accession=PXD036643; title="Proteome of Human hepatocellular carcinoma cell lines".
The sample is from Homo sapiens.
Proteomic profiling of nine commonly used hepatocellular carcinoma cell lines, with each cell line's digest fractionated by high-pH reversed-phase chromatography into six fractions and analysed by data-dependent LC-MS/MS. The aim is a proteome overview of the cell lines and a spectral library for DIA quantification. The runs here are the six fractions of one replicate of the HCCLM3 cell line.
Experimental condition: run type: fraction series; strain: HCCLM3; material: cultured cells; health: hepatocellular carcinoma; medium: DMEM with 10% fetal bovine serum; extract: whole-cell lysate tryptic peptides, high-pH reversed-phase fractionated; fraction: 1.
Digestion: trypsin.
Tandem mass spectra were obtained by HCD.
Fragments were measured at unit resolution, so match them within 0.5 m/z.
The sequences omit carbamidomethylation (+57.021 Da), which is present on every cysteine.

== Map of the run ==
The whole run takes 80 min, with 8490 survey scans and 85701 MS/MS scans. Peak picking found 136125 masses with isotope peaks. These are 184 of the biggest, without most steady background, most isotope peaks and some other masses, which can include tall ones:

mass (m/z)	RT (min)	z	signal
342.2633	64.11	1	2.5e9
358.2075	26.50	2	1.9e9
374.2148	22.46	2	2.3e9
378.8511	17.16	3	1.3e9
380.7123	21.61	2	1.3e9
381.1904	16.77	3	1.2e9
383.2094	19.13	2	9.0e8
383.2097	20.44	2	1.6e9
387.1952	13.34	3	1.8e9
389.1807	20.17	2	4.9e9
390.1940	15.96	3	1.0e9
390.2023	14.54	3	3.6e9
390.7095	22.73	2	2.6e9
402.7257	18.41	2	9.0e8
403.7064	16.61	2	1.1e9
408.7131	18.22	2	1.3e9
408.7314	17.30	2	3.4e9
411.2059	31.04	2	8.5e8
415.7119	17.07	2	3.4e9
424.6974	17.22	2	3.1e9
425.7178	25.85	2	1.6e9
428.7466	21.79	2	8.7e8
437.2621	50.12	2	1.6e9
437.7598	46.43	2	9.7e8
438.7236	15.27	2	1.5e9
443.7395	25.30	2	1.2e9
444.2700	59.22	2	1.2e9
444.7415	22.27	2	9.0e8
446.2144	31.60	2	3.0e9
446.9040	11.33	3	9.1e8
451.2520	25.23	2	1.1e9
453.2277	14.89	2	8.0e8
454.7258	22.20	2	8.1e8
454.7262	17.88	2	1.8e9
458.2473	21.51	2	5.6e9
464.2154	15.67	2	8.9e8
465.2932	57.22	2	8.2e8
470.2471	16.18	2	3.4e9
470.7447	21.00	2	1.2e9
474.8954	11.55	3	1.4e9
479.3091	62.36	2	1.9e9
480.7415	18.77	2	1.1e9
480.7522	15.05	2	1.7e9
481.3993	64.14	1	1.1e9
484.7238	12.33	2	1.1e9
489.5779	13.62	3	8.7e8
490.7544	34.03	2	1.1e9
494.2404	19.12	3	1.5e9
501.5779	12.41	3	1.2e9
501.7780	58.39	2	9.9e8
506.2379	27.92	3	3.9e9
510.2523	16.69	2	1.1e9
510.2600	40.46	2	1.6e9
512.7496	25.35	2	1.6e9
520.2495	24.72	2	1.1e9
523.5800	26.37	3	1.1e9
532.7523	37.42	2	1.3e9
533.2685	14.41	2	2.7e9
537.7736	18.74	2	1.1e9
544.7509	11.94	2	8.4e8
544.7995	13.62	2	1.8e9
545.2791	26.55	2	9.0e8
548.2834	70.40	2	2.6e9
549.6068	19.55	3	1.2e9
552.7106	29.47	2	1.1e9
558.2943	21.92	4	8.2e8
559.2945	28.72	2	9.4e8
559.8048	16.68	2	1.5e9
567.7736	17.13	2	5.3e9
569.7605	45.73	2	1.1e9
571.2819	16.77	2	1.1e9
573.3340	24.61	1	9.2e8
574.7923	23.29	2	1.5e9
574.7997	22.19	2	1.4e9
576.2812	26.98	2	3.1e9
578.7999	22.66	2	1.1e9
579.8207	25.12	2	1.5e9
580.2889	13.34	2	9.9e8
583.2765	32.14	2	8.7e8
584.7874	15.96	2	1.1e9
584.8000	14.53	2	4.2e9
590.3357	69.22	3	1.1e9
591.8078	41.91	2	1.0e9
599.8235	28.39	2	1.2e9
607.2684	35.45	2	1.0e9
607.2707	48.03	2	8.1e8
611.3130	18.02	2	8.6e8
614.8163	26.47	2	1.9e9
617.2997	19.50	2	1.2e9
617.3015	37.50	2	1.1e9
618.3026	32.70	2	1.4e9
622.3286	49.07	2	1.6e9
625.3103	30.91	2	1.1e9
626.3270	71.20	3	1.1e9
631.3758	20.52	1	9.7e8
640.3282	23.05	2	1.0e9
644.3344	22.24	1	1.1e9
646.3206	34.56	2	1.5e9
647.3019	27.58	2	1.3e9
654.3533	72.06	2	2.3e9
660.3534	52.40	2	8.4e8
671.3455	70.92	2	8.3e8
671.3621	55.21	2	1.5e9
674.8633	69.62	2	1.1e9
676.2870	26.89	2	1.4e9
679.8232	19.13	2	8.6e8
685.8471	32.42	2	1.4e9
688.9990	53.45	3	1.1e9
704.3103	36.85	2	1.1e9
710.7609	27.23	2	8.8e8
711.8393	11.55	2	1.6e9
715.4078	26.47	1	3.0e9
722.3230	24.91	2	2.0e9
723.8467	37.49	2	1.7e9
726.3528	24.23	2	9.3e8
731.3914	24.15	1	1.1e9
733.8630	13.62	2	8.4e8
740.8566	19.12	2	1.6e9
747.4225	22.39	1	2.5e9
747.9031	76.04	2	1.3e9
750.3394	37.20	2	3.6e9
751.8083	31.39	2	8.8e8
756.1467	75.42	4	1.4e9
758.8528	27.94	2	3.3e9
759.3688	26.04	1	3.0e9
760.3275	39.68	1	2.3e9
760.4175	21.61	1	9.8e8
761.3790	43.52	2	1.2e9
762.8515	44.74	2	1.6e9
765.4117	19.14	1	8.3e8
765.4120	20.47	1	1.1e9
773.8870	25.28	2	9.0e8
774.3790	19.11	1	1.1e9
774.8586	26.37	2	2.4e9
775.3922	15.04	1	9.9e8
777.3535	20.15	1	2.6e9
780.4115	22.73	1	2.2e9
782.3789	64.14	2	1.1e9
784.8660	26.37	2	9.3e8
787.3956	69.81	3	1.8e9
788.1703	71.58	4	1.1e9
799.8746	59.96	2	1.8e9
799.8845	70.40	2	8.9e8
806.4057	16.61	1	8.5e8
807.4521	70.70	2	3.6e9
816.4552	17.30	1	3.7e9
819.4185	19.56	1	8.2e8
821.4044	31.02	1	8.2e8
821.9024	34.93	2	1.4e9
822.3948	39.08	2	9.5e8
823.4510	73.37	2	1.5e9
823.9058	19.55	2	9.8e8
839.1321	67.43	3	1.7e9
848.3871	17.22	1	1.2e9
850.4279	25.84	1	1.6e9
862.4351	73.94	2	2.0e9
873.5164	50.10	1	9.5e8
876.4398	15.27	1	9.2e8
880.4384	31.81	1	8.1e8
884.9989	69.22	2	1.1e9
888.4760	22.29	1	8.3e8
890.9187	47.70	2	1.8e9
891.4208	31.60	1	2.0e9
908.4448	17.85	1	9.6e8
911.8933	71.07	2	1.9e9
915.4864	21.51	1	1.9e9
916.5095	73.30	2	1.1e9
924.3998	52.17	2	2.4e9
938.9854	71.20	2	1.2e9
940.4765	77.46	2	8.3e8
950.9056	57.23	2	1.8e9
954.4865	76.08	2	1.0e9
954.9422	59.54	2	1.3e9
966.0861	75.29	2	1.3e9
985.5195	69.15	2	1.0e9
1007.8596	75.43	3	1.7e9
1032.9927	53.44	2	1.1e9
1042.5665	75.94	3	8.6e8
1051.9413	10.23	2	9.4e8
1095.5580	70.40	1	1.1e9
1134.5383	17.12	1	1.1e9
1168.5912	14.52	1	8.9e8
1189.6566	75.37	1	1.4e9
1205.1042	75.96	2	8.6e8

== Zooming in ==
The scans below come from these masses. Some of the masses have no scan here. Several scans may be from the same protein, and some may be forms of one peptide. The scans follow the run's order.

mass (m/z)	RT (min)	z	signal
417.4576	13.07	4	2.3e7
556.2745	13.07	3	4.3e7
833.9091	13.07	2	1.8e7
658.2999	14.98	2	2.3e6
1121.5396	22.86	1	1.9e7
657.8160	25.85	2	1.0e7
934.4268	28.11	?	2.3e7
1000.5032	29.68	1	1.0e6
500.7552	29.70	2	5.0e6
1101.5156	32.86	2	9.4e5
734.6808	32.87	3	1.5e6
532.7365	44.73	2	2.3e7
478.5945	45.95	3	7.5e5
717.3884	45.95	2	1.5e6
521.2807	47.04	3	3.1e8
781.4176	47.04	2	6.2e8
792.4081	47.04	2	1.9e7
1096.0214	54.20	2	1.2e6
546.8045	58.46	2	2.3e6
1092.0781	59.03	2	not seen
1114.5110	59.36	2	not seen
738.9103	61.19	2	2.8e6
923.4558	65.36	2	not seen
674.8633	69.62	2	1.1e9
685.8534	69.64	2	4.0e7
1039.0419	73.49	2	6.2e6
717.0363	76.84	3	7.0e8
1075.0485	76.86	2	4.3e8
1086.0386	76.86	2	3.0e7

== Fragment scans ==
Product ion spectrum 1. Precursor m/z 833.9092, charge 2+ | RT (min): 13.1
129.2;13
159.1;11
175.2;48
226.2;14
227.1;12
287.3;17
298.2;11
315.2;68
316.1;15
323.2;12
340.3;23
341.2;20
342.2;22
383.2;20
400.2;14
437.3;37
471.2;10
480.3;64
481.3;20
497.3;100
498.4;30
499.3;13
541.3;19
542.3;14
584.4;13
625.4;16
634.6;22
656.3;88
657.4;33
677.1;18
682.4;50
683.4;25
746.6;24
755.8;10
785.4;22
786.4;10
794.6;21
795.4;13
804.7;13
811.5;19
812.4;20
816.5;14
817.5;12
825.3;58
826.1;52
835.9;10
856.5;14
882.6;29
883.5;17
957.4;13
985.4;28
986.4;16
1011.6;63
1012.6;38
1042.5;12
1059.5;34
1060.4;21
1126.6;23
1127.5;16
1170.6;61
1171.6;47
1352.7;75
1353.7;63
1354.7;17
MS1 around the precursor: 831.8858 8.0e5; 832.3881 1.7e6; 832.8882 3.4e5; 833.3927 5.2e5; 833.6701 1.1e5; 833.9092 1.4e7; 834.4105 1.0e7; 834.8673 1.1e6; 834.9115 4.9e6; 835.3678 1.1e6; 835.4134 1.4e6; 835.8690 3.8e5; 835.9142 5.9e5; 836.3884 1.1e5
Top hit: GTRPEDEAEGKPPQR [almost certain, 99%]
Protein: Sodium- and chloride-dependent taurine transporter (SLC6A6, P31641)
Fragment ions:
* 497.3 = y4
* 656.3 = b6
* 1352.7 = y12
* 315.2 = b3
* 480.3 = y4-NH3
* 1011.6 = y9
* 1353.7 = y12 M+1
* 1170.6 = b11
* 825.3 = precursor-H2O^2
* 682.4 = y6
* 175.2 = y1
* 1171.6 = b11 M+1
* 1012.6 = y9 M+1
* 657.4 = b6 M+1
* 498.4 = y4 M+1
* 882.6 = y8
* 985.4 = b9
* 683.4 = y6 M+1
* 1126.6 = y10
* 785.4 = b7
* 481.3 = y4-NH3 M+1
* 383.2 = y3-NH3
* 811.5 = y7
* 541.3 = b5
* 677.1 = y12^2
* 883.5 = y8 M+1
* 287.3 = a3
* 1127.5 = y10 M+1
* 986.4 = b9 M+1
* 625.4 = y5
* 400.2 = y3
* 856.5 = b8
* 957.4 = a9
* 1042.5 = b10
* 159.1 = b2
* 298.2 = b3-NH3
* 786.4 = b7 M+1

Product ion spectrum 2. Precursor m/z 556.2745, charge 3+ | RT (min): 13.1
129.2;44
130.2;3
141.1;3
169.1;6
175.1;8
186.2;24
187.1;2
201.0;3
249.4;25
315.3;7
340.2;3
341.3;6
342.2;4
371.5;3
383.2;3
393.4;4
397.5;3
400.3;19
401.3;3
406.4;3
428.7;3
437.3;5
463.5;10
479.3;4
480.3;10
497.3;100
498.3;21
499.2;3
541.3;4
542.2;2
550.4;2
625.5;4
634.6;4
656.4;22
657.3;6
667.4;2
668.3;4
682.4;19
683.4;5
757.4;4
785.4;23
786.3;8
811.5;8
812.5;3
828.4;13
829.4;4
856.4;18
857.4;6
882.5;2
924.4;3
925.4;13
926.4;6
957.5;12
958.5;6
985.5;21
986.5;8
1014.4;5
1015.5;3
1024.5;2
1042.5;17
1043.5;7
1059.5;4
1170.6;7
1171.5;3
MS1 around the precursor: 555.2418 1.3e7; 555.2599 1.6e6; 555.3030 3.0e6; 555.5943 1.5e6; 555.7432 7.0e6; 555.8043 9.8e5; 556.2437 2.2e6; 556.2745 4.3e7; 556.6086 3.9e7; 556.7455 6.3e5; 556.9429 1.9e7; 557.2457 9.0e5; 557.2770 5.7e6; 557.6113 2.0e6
The same neutral mass as scan 1, in a different charge state and at about the same time. Recurring here: that scan's b10, b11, y1, y3, y4, y6, y7 and y8.
Top hit: GTRPEDEAEGKPPQR [almost certain, 99%]
Protein: Sodium- and chloride-dependent taurine transporter (SLC6A6, P31641)
Fragment ions:
* 497.3 = y4
* 249.4 = y4^2
* 785.4 = b7
* 656.4 = b6
* 498.3 = y4 M+1
* 985.5 = b9
* 400.3 = y3
* 682.4 = y6
* 856.4 = b8
* 1042.5 = b10
* 828.4 = a8
* 957.5 = a9
* 480.3 = y4-NH3
* 811.5 = y7
* 986.5 = b9 M+1
* 786.3 = b7 M+1
* 175.1 = y1
* 315.3 = b3
* 1043.5 = b10 M+1
* 1170.6 = b11
* 657.3 = b6 M+1
* 857.4 = b8 M+1
* 683.4 = y6 M+1
* 479.3 = y4-H2O
* 393.4 = b7^2
* 541.3 = b5
* 401.3 = y3 M+1
* 383.2 = y3-NH3
* 1171.5 = b11 M+1
* 812.5 = y7 M+1
* 428.7 = b8^2
* 406.4 = y7^2
* 141.1 = b2-H2O
* 882.5 = y8

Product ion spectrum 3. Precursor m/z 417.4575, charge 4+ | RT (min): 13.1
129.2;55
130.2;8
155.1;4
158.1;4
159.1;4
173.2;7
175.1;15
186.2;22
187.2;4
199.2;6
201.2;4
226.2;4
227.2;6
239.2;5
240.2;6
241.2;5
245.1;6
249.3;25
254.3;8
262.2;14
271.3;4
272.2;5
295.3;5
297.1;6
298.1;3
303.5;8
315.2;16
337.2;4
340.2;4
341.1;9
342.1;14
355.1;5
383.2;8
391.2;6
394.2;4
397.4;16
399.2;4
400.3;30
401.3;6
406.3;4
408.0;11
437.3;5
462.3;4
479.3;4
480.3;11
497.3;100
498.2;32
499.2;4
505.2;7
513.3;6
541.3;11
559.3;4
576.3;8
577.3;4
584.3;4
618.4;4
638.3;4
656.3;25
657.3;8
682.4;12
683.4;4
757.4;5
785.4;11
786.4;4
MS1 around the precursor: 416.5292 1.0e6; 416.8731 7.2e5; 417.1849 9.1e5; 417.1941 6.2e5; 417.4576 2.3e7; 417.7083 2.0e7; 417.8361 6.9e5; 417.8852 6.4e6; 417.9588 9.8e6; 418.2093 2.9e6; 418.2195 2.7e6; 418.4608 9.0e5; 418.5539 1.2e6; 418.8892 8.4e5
The same neutral mass as scan 2, in a different charge state and at about the same time. Recurring here: that scan's b6, b7, y1, y3, y4, y4^2, y6 and y7^2.
Top hit: GTRPEDEAEGKPPQR [almost certain, 99%]
Protein: Sodium- and chloride-dependent taurine transporter (SLC6A6, P31641)
Fragment ions:
* 497.3 = y4
* 498.2 = y4 M+1
* 400.3 = y3
* 656.3 = b6
* 249.3 = y4^2
* 397.4 = y7-H2O^2
* 315.2 = b3
* 175.1 = y1
* 682.4 = y6
* 785.4 = b7
* 480.3 = y4-NH3
* 541.3 = b5
* 657.3 = b6 M+1
* 383.2 = y3-NH3
* 401.3 = y3 M+1
* 297.1 = b3-H2O
* 406.3 = y7^2
* 479.3 = y4-H2O
* 159.1 = b2
* 394.2 = b4-H2O
* 683.4 = y6 M+1
* 638.3 = b6-H2O
* 786.4 = b7 M+1

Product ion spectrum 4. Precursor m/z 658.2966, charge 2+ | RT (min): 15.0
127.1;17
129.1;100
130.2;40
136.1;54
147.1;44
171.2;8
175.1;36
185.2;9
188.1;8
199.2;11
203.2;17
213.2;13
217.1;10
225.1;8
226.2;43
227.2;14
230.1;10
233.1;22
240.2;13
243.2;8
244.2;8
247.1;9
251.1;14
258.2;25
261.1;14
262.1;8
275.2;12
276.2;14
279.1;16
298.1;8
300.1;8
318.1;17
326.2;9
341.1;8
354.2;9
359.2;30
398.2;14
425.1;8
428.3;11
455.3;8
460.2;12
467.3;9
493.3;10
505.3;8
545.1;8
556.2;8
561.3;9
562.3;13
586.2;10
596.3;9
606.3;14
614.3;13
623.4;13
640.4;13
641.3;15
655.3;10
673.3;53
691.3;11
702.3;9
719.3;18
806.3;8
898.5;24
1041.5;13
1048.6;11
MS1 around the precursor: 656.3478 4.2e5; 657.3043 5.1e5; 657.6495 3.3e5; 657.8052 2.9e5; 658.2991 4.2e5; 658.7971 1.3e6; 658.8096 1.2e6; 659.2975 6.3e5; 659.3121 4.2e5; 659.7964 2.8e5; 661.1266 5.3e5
Top hit: MEESHLENAQK [highly likely, 95%]
Protein: Formin-1 (FMN1, Q68DA7)
Fragment ions:
* 129.1 = y1-H2O
* 147.1 = y1
* 258.2 = y2-NH3
* 233.1 = a2
* 261.1 = b2
* 614.3 = b5
* 1041.5 = b9
* 275.2 = y2
* 460.2 = y4
* 702.3 = y6
* 596.3 = b5-H2O
* 244.2 = b2-NH3
* 243.2 = b2-H2O

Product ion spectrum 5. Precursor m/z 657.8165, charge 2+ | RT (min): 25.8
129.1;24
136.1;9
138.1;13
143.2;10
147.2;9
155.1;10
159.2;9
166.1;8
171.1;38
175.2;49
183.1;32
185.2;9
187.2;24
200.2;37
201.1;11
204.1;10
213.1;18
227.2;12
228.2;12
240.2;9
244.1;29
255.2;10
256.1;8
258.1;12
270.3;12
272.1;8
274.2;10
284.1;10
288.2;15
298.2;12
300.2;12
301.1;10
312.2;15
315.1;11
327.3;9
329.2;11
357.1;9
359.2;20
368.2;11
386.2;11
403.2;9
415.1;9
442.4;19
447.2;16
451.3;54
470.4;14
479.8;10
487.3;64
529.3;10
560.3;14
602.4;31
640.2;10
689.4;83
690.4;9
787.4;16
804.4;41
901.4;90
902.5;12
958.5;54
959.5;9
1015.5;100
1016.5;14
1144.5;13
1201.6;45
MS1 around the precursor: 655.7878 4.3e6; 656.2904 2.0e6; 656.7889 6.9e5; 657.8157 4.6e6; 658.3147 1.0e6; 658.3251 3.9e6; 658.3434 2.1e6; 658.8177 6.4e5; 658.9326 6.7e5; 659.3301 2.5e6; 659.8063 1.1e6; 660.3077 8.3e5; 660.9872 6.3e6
Top hit: LGEGGPDSDQAIR [almost certain, 99%]
Protein: Protein FAM234A (FAM234A, Q9H0X4)
Fragment ions:
* 1015.5 = y10
* 901.4 = y8
* 689.4 = y6
* 487.3 = y4
* 451.3 = y8^2
* 958.5 = y9
* 175.2 = y1
* 1201.6 = y12
* 804.4 = y7
* 171.1 = b2
* 602.4 = y5
* 359.2 = y3
* 288.2 = y2
* 1016.5 = y10 M+1
* 1144.5 = y11
* 902.5 = y8 M+1
* 300.2 = b3
* 270.3 = y2-H2O
* 329.2 = a4
* 386.2 = a5
* 143.2 = a2
* 479.8 = y9^2
* 690.4 = y6 M+1
* 357.1 = b4
* 959.5 = y9 M+1
* 272.1 = a3

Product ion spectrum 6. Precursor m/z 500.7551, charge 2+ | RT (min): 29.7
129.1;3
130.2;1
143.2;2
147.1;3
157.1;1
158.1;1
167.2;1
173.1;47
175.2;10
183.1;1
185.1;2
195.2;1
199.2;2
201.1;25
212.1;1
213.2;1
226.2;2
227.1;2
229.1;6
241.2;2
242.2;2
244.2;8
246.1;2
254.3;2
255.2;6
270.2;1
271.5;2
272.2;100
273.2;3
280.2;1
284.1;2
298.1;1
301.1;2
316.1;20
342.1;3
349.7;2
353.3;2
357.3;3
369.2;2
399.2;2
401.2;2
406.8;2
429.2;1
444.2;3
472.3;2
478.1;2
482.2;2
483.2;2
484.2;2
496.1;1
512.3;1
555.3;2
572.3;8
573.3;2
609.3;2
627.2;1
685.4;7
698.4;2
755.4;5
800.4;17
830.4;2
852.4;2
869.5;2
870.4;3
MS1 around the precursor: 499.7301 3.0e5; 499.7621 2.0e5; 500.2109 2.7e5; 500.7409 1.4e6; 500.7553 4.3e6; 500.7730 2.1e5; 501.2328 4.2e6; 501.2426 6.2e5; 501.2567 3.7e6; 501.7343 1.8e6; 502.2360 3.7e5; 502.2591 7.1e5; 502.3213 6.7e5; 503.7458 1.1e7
Top hit: SLDLQGDPR [almost certain, 99%]
Protein: Liver carboxylesterase 1 (CES1, P23141)
Fragment ions:
* 272.2 = y2
* 173.1 = a2
* 201.1 = b2
* 316.1 = b3
* 800.4 = y7
* 175.2 = y1
* 572.3 = y5
* 685.4 = y6
* 255.2 = y2-NH3
* 444.2 = y4
* 573.3 = y5 M+1

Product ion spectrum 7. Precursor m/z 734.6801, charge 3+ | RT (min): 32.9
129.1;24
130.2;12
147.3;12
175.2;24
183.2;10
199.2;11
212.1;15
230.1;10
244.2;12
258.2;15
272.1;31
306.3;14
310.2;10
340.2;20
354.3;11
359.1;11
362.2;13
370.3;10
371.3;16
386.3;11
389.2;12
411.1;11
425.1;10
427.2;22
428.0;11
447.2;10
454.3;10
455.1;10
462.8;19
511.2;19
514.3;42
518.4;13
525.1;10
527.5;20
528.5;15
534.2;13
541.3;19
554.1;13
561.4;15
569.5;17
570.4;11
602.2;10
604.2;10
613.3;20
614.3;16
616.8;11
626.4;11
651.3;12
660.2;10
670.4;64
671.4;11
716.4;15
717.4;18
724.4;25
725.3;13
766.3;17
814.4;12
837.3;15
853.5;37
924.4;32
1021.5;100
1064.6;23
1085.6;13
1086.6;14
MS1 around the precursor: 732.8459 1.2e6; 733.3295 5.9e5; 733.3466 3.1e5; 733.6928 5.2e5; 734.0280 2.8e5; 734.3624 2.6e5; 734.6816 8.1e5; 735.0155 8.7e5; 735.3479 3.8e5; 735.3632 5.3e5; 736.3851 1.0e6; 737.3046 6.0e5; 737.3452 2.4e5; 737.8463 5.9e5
Top hit: KQDAAPLEAASVPSADCEQSK [almost certain, 99%]
Protein: Isoform 2 of E3 ubiquitin-protein ligase RNF213 (RNF213, Q63HN8-4)
Fragment ions:
* 1021.5 = y9
* 514.3 = b5
* 853.5 = b8
* 924.4 = b9 or y8
* 724.4 = b7
* 129.1 = y1-H2O or b2^2
* 1064.6 = b11-H2O
* 427.2 = b8^2
* 462.8 = b9^2 or y8^2
* 511.2 = y9^2
* 766.3 = y6
* 837.3 = y7
* 306.3 = b6^2
* 362.2 = y3
* 725.3 = b7 M+1
* 651.3 = y5
* 147.3 = y1
* 604.2 = y11^2

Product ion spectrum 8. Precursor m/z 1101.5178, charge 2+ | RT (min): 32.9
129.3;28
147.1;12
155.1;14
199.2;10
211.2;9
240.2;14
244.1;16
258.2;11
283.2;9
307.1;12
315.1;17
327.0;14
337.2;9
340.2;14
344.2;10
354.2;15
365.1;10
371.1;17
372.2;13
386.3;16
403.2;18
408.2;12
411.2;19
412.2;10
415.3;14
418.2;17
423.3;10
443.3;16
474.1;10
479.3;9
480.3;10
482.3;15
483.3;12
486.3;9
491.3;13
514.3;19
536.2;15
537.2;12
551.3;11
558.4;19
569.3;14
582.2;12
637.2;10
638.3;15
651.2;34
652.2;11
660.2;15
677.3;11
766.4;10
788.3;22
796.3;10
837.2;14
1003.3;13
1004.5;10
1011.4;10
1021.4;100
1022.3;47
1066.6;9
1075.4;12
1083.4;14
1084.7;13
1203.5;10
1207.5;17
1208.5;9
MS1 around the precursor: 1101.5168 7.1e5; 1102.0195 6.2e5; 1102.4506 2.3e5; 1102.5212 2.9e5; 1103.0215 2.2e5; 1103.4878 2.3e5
Same neutral mass as scan 7, in a different charge state and at about the same time. The peaks in common include that scan's b5, y1, y5, y6 and y9.
Top hit: KQDAAPLEAASVPSADCEQSK [almost certain, 99%]
Protein: Isoform 2 of E3 ubiquitin-protein ligase RNF213 (RNF213, Q63HN8-4)
Fragment ions:
* 1021.4 = y9
* 1022.3 = y9 M+1
* 651.2 = y5
* 514.3 = b5
* 1207.5 = y11
* 443.3 = b4
* 354.2 = b3-H2O
* 415.3 = a4
* 240.2 = b2-NH3
* 491.3 = y4
* 372.2 = b3
* 147.1 = y1
* 652.2 = y5 M+1
* 344.2 = a3 or y3-H2O
* 766.4 = y6
* 796.3 = y15^2
* 486.3 = a5
* 1208.5 = y11 M+1

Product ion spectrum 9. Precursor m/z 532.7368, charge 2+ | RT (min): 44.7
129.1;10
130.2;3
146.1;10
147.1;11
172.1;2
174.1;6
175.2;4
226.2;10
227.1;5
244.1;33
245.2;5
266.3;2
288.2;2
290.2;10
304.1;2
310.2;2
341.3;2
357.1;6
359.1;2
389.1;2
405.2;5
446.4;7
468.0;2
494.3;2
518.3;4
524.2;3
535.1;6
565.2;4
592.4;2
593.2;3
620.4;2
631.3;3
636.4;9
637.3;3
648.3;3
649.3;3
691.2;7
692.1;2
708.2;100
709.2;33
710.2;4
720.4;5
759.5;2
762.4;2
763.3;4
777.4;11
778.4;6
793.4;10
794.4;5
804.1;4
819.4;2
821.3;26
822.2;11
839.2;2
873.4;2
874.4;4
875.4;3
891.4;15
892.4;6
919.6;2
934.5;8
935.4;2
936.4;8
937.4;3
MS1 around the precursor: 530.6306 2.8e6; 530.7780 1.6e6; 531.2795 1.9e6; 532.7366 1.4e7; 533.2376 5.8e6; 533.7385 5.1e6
Top hit: ESCPPDIPK with a sodium ion in place of a proton (+21.982 Da); the site is not settled [more likely than not, 70%]; or NELEEM(+15.99)QR [less likely, 10%]
More than one peptide fits the precursor and some of the fragments.
Protein: Formin-1 (FMN1, Q68DA7), if the peptide is right
Fragment ions (top candidate):
* 708.2 = b6
* 709.2 = b6 M+1
* 244.1 = y2
* 821.3 = b7
* 147.1 = y1
* 822.2 = b7 M+1
* 793.4 = a7
* 226.2 = y2-H2O
* 129.1 = y1-H2O
* 357.1 = y3

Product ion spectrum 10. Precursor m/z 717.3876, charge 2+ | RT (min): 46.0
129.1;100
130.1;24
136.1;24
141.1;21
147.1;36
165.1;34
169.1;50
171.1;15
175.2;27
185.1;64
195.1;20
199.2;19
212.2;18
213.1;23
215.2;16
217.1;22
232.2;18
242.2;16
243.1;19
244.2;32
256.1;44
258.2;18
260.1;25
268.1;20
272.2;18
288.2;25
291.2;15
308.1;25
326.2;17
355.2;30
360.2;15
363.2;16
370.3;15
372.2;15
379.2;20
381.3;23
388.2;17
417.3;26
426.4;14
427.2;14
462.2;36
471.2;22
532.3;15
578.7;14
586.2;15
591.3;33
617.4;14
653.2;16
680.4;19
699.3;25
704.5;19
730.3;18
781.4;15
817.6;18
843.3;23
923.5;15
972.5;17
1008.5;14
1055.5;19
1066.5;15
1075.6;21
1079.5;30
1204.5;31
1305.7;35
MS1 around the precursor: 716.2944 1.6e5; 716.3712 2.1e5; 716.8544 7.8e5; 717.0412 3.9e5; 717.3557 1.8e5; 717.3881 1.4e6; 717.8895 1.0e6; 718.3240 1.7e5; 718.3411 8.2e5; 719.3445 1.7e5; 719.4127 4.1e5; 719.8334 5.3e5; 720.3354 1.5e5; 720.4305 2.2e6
Top hit: KTEEELLETTLK [almost certain, 99%]
Protein: Liver carboxylesterase 1 (CES1, P23141)
Fragment ions:
* 129.1 = y1-H2O
* 147.1 = y1
* 462.2 = y4
* 1305.7 = y11
* 591.3 = y5
* 1204.5 = y10
* 260.1 = y2
* 213.1 = b2-NH3
* 843.3 = b7
* 471.2 = b4-NH3
* 1075.6 = y9
* 1055.5 = b9-H2O
* 704.5 = y6
* 730.3 = b6
* 817.6 = y7
* 972.5 = b8
* 242.2 = y2-H2O

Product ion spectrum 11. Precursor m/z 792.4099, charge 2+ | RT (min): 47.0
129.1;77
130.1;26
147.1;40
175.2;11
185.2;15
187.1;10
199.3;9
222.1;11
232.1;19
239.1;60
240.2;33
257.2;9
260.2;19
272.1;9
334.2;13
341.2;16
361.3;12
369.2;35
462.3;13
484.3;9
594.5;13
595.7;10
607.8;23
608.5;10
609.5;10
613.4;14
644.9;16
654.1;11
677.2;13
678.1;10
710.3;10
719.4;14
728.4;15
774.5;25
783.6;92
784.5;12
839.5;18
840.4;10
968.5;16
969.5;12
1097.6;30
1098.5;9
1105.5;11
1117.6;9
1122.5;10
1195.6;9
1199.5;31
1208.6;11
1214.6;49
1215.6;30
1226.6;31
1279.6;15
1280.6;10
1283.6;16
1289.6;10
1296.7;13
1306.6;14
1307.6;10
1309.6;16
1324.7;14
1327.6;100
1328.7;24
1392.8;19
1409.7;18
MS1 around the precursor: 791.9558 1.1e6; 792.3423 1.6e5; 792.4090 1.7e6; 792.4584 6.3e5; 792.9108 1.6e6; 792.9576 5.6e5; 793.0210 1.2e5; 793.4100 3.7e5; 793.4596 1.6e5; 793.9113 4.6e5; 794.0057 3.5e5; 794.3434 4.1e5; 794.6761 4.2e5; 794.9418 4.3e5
Against scan 10, the neutral mass is about 150.04 Da heavier. Shared peaks include that scan's y1, y2 and y4. Moved by the same mass: that scan's b8 to 1122.5 (b9 here).
Top hit: QKTEEELLETTLK + a sodium ion in place of a proton (+21.982 Da) (site open) [highly likely, 90%]
Protein: Liver carboxylesterase 1 (CES1, P23141)
Fragment ions:
* 1327.6 = y11
* 783.6 = precursor-H2O^2
* 129.1 = y1-H2O
* 239.1 = b2-H2O
* 147.1 = y1
* 1226.6 = y10
* 1097.6 = y9
* 1328.7 = y11 M+1
* 260.2 = y2
* 1409.7 = a12
* 839.5 = y7
* 968.5 = y8
* 341.2 = b3-NH3
* 1309.6 = y11-H2O
* 728.4 = y12^2 or b6-NH3
* 613.4 = y5
* 719.4 = b12^2 or y12-H2O^2
* 1306.6 = b11-H2O
* 1324.7 = b11
* 1296.7 = a11
* 462.3 = y4
* 361.3 = y3
* 969.5 = y8 M+1
* 1105.5 = b9-NH3
* 1208.6 = y10-H2O
* 1122.5 = b9
* 1195.6 = a10
* 1098.5 = y9 M+1
* 257.2 = b2

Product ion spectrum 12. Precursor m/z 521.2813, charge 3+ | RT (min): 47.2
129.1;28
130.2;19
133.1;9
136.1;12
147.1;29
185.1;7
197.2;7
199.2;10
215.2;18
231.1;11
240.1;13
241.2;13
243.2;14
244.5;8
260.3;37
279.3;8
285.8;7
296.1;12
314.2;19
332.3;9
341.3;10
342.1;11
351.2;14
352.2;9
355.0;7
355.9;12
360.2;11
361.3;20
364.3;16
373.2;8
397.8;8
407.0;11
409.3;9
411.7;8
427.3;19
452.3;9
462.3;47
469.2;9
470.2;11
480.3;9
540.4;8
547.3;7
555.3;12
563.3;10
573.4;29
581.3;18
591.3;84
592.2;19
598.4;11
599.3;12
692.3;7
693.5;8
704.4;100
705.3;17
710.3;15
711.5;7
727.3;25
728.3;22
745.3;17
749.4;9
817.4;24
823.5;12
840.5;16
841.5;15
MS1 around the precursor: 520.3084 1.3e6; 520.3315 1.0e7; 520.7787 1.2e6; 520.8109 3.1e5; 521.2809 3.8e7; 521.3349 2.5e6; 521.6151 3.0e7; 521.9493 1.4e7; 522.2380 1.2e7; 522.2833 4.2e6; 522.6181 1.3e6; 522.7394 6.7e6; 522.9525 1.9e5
Against scan 11, this peptide measures about 21.98 Da lighter. Recurring here: scan 11's y1, y2, y3 and y4. Moved by the same mass: that scan's y5 to 591.3, y7 to 817.4.
Top hit: QKTEEELLETTLK [almost certain, 99%]
Protein: Liver carboxylesterase 1 (CES1, P23141)
Fragment ions:
* 704.4 = y6
* 591.3 = y5
* 462.3 = y4
* 260.3 = y2
* 147.1 = y1
* 129.1 = y1-H2O or b2^2
* 817.4 = y7
* 361.3 = y3
* 592.2 = y5 M+1
* 745.3 = b6
* 705.3 = y6 M+1
* 240.1 = b2-NH3
* 296.1 = y5^2
* 470.2 = b4-NH3
* 409.3 = y7^2
* 469.2 = b4-H2O
* 373.2 = b6^2

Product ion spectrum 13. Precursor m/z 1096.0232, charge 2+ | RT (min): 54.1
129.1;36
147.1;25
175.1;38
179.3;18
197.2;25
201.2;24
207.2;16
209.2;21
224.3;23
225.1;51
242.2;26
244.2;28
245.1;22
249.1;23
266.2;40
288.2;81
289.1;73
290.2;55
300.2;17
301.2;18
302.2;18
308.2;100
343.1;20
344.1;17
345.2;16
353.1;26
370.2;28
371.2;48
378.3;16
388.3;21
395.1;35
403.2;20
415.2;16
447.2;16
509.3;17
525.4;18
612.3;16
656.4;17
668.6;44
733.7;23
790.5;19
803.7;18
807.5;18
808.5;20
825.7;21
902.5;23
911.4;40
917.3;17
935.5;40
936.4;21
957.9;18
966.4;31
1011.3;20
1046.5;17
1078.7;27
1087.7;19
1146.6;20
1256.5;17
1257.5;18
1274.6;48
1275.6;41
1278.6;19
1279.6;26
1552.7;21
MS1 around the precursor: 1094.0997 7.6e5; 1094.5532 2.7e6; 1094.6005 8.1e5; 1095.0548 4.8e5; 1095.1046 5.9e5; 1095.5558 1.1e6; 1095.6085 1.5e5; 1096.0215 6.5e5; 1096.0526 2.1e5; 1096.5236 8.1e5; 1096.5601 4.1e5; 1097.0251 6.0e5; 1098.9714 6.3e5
Top hit: VAHSFNCTPIEGMLSHQLK and a sodium ion in place of a proton (+21.982 Da), position not fixed by the fragments [highly likely, 90%]
Protein: Proliferation-associated protein 2G4 (PA2G4, Q9UQ80)
Fragment ions:
* 308.2 = b3
* 371.2 = y3-NH3
* 1274.6 = y11
* 668.6 = b12^2
* 1275.6 = y11 M+1
* 129.1 = y1-H2O
* 395.1 = b4
* 966.4 = b17^2
* 370.2 = y3-H2O
* 242.2 = y2-H2O
* 147.1 = y1
* 902.5 = b16^2
* 825.7 = y14^2
* 388.3 = y3
* 1011.3 = y17^2
* 790.5 = b14^2
* 1278.6 = b11
* 525.4 = y4
* 1046.5 = y18^2 or y9-H2O
* 1256.5 = y11-H2O
* 656.4 = b6
* 917.3 = b8
* 612.3 = y5

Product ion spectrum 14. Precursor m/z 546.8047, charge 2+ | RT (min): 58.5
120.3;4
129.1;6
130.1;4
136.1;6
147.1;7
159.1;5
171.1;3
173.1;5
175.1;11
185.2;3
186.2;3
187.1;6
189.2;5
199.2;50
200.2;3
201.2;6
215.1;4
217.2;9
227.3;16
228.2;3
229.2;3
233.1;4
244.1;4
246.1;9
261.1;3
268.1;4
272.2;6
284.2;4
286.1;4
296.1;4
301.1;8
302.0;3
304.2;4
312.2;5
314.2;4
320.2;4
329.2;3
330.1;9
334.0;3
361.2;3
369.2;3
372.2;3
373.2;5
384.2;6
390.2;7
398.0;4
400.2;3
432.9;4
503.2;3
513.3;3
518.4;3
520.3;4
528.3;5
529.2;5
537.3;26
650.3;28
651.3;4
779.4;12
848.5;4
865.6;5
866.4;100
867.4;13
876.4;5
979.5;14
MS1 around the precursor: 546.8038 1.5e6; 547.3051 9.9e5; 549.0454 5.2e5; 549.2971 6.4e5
Top hit: LLSELFTNR [more likely than not, 65%]; or LISELFTNR [less likely, 35%]
Leucine and isoleucine cannot be told apart here.
Protein: Liver carboxylesterase 1 (CES1, P23141) (or a close relative)
Fragment ions (top candidate):
* 866.4 = y7
* 199.2 = a2
* 650.3 = y5
* 537.3 = y4
* 227.3 = b2
* 979.5 = y8
* 867.4 = y7 M+1
* 779.4 = y6
* 175.1 = y1
* 390.2 = y3
* 272.2 = y2-NH3
* 373.2 = y3-NH3
* 520.3 = y4-NH3
* 651.3 = y5 M+1
* 296.1 = b3-H2O
* 314.2 = b3
* 372.2 = y3-H2O

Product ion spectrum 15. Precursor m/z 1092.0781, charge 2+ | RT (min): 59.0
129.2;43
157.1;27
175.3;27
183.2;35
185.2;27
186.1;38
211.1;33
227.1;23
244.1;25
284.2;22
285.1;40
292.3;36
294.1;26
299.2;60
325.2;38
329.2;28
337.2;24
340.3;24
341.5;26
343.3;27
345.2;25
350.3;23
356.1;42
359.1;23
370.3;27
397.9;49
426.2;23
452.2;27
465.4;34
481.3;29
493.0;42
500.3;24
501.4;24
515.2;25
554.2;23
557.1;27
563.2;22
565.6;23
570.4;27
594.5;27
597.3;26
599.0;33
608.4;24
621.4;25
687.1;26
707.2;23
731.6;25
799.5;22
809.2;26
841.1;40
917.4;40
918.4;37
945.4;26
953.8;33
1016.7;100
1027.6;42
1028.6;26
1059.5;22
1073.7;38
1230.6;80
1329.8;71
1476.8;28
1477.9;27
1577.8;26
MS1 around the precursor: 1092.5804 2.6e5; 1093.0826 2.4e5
Top hit: IANVAHTFVVDVAQGTQVTGR [almost certain, 99%]
Protein: Proliferation-associated protein 2G4 (PA2G4, Q9UQ80)
Fragment ions:
* 1016.7 = y10
* 1230.6 = y12
* 1329.8 = y13
* 299.2 = b3
* 917.4 = y9
* 953.8 = b9
* 1476.8 = y14
* 175.3 = y1
* 370.3 = a4
* 452.2 = b5-NH3
* 185.2 = b2
* 157.1 = a2 or y1-H2O
* 1477.9 = y14 M+1
* 1577.8 = y15
* 707.2 = b7

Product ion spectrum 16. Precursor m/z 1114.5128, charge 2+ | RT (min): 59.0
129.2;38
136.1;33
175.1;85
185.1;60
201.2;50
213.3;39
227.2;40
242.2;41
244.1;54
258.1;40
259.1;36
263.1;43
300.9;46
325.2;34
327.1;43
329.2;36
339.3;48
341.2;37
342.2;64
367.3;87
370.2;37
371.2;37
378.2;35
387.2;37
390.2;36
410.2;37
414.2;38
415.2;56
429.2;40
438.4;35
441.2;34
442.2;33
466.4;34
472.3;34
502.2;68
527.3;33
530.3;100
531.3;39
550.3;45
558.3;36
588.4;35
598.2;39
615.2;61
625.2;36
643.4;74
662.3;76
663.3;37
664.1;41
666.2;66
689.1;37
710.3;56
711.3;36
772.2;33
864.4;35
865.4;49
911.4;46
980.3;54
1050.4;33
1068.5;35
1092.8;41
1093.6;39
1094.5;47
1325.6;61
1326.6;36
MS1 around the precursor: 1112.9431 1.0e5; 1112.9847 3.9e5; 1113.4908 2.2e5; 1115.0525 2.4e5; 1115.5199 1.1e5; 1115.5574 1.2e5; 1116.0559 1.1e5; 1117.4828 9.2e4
Top hit: TGAHYILFPCASSLCGCSVK [highly likely, 90%]
Protein: Protein FAM234A (FAM234A, Q9H0X4)
Fragment ions:
* 530.3 = b5
* 367.3 = b4
* 643.4 = b6
* 1325.6 = y12
* 710.3 = y6
* 550.3 = y5
* 531.3 = b5 M+1
* 1326.6 = y12 M+1
* 1068.5 = y10
* 136.1 = Imm-Y

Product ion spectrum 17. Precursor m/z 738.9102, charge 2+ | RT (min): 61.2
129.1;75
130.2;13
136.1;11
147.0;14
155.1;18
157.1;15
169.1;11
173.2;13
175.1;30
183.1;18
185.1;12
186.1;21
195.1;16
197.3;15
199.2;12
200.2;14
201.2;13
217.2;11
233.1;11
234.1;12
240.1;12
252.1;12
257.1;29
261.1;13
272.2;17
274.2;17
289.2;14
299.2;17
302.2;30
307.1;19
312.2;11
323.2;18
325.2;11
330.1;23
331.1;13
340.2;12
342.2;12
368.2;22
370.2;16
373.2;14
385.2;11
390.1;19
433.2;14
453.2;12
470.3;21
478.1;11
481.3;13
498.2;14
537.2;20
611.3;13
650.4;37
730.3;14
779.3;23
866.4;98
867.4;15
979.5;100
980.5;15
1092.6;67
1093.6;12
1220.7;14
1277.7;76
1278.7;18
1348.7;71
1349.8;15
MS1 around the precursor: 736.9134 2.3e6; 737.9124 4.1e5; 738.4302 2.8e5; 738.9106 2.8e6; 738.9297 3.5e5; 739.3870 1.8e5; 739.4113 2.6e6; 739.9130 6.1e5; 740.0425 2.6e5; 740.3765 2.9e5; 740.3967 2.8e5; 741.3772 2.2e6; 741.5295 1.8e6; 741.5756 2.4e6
Top hit: KAGQLLSELFTNR [more likely than not, 65%]; or KAGQLISELFTNR [less likely, 35%]
Leucine and isoleucine cannot be told apart here.
Protein: Liver carboxylesterase 1 (CES1, P23141) (or a close relative)
Fragment ions (top candidate):
* 979.5 = y8
* 866.4 = y7
* 1277.7 = y11
* 1348.7 = y12
* 1092.6 = y9
* 650.4 = y5
* 175.1 = y1
* 257.1 = b3
* 779.3 = y6
* 368.2 = b4-NH3
* 470.3 = a5
* 537.2 = y4
* 390.1 = y3
* 183.1 = b2-NH3
* 1278.7 = y11 M+1
* 272.2 = y2-NH3
* 157.1 = y1-H2O
* 1349.8 = y12 M+1
* 980.5 = y8 M+1
* 867.4 = y7 M+1
* 1220.7 = y10
* 200.2 = b2
* 498.2 = b5
* 289.2 = y2
* 373.2 = y3-NH3
* 611.3 = b6
* 481.3 = b5-NH3
* 240.1 = b3-NH3
* 1093.6 = y9 M+1
* 385.2 = b4

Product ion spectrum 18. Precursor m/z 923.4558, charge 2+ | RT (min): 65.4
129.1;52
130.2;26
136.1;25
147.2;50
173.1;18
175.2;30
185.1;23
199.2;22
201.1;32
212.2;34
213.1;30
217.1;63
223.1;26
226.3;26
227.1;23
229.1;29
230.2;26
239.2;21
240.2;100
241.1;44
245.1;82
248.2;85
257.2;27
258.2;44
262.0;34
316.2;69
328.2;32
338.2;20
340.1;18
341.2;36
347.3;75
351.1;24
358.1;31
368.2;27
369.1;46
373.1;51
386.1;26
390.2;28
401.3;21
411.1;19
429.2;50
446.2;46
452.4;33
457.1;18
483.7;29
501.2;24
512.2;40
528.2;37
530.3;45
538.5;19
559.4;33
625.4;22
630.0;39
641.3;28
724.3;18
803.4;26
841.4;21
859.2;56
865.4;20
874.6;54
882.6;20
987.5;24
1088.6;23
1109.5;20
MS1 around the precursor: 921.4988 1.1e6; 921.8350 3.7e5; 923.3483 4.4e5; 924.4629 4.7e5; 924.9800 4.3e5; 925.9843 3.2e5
Top hit: DEQQEQTIAEDLVVTK [almost certain, 99%]
Protein: Proliferation-associated protein 2G4 (PA2G4, Q9UQ80)
Fragment ions:
* 248.2 = y2
* 245.1 = b2
* 347.3 = y3
* 217.1 = a2
* 859.2 = b7
* 874.6 = y8
* 129.1 = y1-H2O
* 373.1 = b3
* 147.2 = y1
* 446.2 = y4
* 559.4 = y5
* 803.4 = y7
* 987.5 = y9
* 501.2 = b4
* 1088.6 = y10
* 841.4 = b7-H2O

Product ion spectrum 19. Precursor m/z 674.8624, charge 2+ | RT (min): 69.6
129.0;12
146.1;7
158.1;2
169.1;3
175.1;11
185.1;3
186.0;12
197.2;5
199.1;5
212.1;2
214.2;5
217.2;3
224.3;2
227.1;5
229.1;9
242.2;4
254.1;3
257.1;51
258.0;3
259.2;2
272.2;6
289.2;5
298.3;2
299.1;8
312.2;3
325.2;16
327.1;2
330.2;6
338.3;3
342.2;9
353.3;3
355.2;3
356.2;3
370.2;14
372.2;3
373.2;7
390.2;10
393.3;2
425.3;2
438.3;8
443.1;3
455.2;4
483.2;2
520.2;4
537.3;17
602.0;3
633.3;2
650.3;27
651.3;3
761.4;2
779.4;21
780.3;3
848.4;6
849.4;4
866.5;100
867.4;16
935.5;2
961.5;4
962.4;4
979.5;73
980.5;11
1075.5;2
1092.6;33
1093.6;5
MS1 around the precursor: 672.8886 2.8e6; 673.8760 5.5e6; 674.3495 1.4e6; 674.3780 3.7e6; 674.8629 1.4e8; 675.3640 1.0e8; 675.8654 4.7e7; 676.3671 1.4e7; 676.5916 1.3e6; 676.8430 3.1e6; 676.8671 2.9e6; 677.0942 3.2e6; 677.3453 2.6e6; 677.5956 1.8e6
Top hit: AGQLLSELFTNR [more likely than not, 70%]; or AGQLISELFTNR [less likely, 25%]
Leucine and isoleucine cannot be told apart here.
Protein: Liver carboxylesterase 1 (CES1, P23141) (or a close relative)
Fragment ions (top candidate):
* 866.5 = y7
* 979.5 = y8
* 257.1 = b3
* 1092.6 = y9
* 650.3 = y5
* 779.4 = y6
* 537.3 = y4
* 867.4 = y7 M+1
* 370.2 = b4
* 129.0 = b2
* 175.1 = y1
* 980.5 = y8 M+1
* 390.2 = y3
* 342.2 = a4
* 229.1 = a3
* 373.2 = y3-NH3
* 272.2 = y2-NH3
* 848.4 = y7-H2O
* 1093.6 = y9 M+1
* 289.2 = y2
* 961.5 = y8-H2O
* 520.2 = y4-NH3
* 372.2 = y3-H2O
* 353.3 = b4-NH3
* 651.3 = y5 M+1
* 780.3 = y6 M+1
* 483.2 = b5
* 633.3 = y5-NH3
* 158.1 = y1-NH3
* 761.4 = y6-H2O
* 1075.5 = y9-NH3

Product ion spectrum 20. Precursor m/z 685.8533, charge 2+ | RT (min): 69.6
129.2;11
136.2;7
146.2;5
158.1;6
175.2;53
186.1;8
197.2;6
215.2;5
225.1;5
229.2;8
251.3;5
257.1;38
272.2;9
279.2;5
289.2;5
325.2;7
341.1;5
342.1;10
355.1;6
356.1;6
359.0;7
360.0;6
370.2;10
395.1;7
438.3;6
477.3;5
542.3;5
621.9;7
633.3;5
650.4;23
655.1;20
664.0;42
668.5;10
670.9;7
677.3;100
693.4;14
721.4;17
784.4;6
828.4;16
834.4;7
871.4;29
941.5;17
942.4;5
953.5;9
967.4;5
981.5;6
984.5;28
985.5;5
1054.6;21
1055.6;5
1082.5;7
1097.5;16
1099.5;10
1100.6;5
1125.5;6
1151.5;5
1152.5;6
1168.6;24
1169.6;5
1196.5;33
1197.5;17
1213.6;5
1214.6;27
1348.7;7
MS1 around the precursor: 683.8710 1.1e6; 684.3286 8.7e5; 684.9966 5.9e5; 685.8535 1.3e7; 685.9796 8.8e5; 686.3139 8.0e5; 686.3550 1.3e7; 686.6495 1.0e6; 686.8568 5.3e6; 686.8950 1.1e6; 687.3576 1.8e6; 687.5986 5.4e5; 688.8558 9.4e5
Top hit: AGQLLSELFTNR + a sodium ion in place of a proton (+21.982 Da) (site open) [about even, 55%]; or AGQLISELFTNR + a sodium ion in place of a proton (+21.982 Da) (site open) [less likely, 30%]
Leucine and isoleucine cannot be told apart here.
Protein: Liver carboxylesterase 1 (CES1, P23141) (or a close relative)
Fragment ions (top candidate):
* 677.3 = precursor-H2O^2
* 175.2 = y1
* 257.1 = b3
* 1196.5 = b11
* 871.4 = y7-NH3
* 984.5 = y8-NH3
* 1168.6 = a11
* 650.4 = y5
* 1054.6 = a10
* 1197.5 = b11 M+1
* 721.4 = b7
* 1097.5 = y9-NH3
* 693.4 = a7
* 129.2 = b2
* 370.2 = b4
* 342.1 = a4
* 272.2 = y2-NH3
* 953.5 = a9
* 229.2 = a3
* 1082.5 = b10
* 621.9 = y10^2
* 834.4 = b8
* 784.4 = y6-NH3
* 981.5 = b9
* 158.1 = y1-NH3
* 985.5 = y8-NH3 M+1
* 289.2 = y2
* 633.3 = y5-NH3

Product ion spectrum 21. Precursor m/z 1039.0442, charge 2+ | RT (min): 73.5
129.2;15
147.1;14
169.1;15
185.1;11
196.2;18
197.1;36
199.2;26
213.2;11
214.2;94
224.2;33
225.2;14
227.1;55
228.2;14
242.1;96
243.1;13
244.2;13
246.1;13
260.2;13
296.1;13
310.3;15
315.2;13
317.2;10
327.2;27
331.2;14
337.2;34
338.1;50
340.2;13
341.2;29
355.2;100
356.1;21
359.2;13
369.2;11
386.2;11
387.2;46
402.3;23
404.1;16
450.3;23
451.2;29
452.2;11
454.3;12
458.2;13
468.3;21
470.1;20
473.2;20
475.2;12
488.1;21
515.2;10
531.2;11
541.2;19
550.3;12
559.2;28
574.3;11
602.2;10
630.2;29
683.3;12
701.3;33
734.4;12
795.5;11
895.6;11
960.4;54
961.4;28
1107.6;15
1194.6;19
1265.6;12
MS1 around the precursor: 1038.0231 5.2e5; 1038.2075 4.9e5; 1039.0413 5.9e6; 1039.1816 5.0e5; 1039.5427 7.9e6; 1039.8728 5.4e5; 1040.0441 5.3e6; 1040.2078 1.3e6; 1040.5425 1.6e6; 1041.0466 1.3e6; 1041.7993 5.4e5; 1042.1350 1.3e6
Top hit: QLILVNMASFPECTAAAIK [almost certain, 99%]
Protein: Ribosome-recycling factor, mitochondrial (MRRF, Q96E11)
Fragment ions:
* 355.2 = b3
* 242.1 = b2
* 214.2 = a2
* 960.4 = y9
* 338.1 = b3-NH3
* 337.2 = b3-H2O
* 224.2 = b2-H2O
* 451.2 = b4-NH3
* 961.4 = y9 M+1
* 327.2 = a3
* 402.3 = y4
* 450.3 = b4-H2O
* 356.1 = b3 M+1
* 468.3 = b4
* 473.2 = y5
* 1194.6 = y11
* 1107.6 = y10
* 331.2 = y3
* 147.1 = y1
* 260.2 = y2
* 734.4 = y7
* 550.3 = b5-NH3
* 1265.6 = y12
* 574.3 = y6
* 795.5 = b7-NH3
* 452.2 = b4-NH3 M+1

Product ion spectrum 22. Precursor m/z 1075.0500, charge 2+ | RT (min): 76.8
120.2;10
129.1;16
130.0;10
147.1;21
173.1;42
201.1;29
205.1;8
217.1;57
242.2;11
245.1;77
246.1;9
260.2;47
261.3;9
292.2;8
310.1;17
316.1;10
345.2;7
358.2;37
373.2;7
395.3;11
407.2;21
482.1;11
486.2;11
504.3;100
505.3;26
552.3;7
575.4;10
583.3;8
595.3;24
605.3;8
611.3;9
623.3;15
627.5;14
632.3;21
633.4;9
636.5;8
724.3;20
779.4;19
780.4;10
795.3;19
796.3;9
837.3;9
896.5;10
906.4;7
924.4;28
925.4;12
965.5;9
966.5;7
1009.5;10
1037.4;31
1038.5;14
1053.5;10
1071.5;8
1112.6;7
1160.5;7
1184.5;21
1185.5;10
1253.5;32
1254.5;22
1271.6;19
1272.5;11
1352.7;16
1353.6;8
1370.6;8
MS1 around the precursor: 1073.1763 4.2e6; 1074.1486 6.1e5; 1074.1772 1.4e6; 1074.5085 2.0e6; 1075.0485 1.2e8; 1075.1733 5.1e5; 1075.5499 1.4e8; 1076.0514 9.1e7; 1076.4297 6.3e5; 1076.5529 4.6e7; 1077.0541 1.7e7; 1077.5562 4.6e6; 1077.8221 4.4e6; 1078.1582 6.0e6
Top hit: TVIGDHGDELFSVFGAPFLK [almost certain, 99%]
Protein: Liver carboxylesterase 1 (CES1, P23141)
Fragment ions:
* 504.3 = y4
* 260.2 = y2
* 173.1 = a2
* 1253.5 = b12-H2O
* 1037.4 = b10
* 201.1 = b2
* 924.4 = b9
* 505.3 = y4 M+1
* 595.3 = a6
* 1254.5 = b12-H2O M+1
* 407.2 = y3
* 147.1 = y1
* 1184.5 = b11
* 632.3 = y6
* 795.3 = b8
* 1271.6 = b12
* 779.4 = y7
* 129.1 = y1-H2O
* 1352.7 = b13-H2O
* 623.3 = b6
* 1038.5 = b10 M+1
* 925.4 = b9 M+1
* 486.2 = b5
* 242.2 = y2-H2O
* 1272.5 = b12 M+1
* 1009.5 = a10
* 1185.5 = b11 M+1
* 780.4 = y7 M+1
* 575.4 = y5
* 896.5 = a9
* 965.5 = y9
* 796.3 = b8 M+1
* 633.4 = y6 M+1
* 1370.6 = b13
* 605.3 = b6-H2O
* 636.5 = b12^2
* 966.5 = y9 M+1
* 906.4 = b9-H2O
* 1112.6 = y10

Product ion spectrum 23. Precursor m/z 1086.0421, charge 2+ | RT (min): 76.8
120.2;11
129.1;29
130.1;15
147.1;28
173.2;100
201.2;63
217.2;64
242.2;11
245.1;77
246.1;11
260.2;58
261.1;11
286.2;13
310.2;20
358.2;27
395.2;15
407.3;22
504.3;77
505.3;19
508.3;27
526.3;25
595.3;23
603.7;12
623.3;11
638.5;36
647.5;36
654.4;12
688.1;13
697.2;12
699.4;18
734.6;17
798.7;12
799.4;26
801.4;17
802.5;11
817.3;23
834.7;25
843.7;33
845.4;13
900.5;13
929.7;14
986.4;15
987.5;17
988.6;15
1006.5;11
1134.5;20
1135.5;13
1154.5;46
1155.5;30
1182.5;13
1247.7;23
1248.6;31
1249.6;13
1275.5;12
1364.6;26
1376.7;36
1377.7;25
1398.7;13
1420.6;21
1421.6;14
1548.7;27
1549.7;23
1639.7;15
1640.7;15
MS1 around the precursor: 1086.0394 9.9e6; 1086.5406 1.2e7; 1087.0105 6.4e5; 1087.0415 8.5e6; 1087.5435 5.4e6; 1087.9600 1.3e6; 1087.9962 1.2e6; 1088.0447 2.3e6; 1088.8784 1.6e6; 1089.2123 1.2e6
Top hit: no confident match

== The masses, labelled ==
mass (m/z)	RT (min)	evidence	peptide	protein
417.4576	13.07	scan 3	GTRPEDEAEGKPPQR	SLC6A6
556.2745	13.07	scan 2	GTRPEDEAEGKPPQR	SLC6A6
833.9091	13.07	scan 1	GTRPEDEAEGKPPQR	SLC6A6
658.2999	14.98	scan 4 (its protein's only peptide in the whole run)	MEESHLENAQK	FMN1 (rests on one peptide)
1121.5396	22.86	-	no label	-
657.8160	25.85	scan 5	LGEGGPDSDQAIR	FAM234A
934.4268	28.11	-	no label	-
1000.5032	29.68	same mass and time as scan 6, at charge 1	SLDLQGDPR	CES1
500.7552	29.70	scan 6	SLDLQGDPR	CES1
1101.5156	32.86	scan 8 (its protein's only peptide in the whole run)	KQDAAPLEAASVPSADCEQSK	RNF213 (rests on one peptide)
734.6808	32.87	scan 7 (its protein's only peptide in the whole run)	KQDAAPLEAASVPSADCEQSK	RNF213 (rests on one peptide)
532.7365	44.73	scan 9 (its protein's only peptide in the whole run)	ESCPPDIPK with a sodium ion in place of a proton (+21.982 Da); the site is not settled (uncertain)	FMN1, if the peptide is right (rests on one peptide)
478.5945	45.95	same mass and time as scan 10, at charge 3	KTEEELLETTLK	CES1
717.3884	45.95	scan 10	KTEEELLETTLK	CES1
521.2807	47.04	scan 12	QKTEEELLETTLK	CES1
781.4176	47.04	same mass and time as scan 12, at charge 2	QKTEEELLETTLK	CES1
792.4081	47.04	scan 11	QKTEEELLETTLK plus a sodium ion in place of a proton (+21.982 Da), site not determined	CES1
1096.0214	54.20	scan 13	VAHSFNCTPIEGMLSHQLK with a sodium ion in place of a proton (+21.982 Da) (unlocalised)	PA2G4
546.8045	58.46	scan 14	LLSELFTNR (I or L uncertain)	CES1 (or a close relative)
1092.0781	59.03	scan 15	IANVAHTFVVDVAQGTQVTGR	PA2G4
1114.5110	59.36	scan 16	TGAHYILFPCASSLCGCSVK	FAM234A
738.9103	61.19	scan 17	KAGQLLSELFTNR (I or L uncertain)	CES1 (or a close relative)
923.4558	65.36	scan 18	DEQQEQTIAEDLVVTK	PA2G4
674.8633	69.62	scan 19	AGQLLSELFTNR (I or L uncertain)	CES1 (or a close relative)
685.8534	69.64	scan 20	AGQLLSELFTNR + a sodium ion in place of a proton (+21.982 Da) (site open) (I or L uncertain)	CES1 (or a close relative)
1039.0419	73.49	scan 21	QLILVNMASFPECTAAAIK	MRRF
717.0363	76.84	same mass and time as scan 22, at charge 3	TVIGDHGDELFSVFGAPFLK	CES1
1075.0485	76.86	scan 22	TVIGDHGDELFSVFGAPFLK	CES1
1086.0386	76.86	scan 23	no label	-

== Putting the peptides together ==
- Scans 5 and 16: 2 peptides of Protein FAM234A (FAM234A, Q9H0X4). These scans cover residues 271-290 and 528-540 of its 552 residues.
- Scans 6, 10, 11, 12, 14, 17, 19, 20 and 22: 7 peptides of Liver carboxylesterase 1 (CES1, P23141). These scans cover residues 92-104, 288-300, 305-313 and 463-482 of its 567 residues. 3 of the peptides could also come from a close relative.
- Scans 13, 15 and 18: 3 peptides of Proliferation-associated protein 2G4 (PA2G4, Q9UQ80). These scans cover residues 5-20, 118-138 and 173-191 of its 394 residues.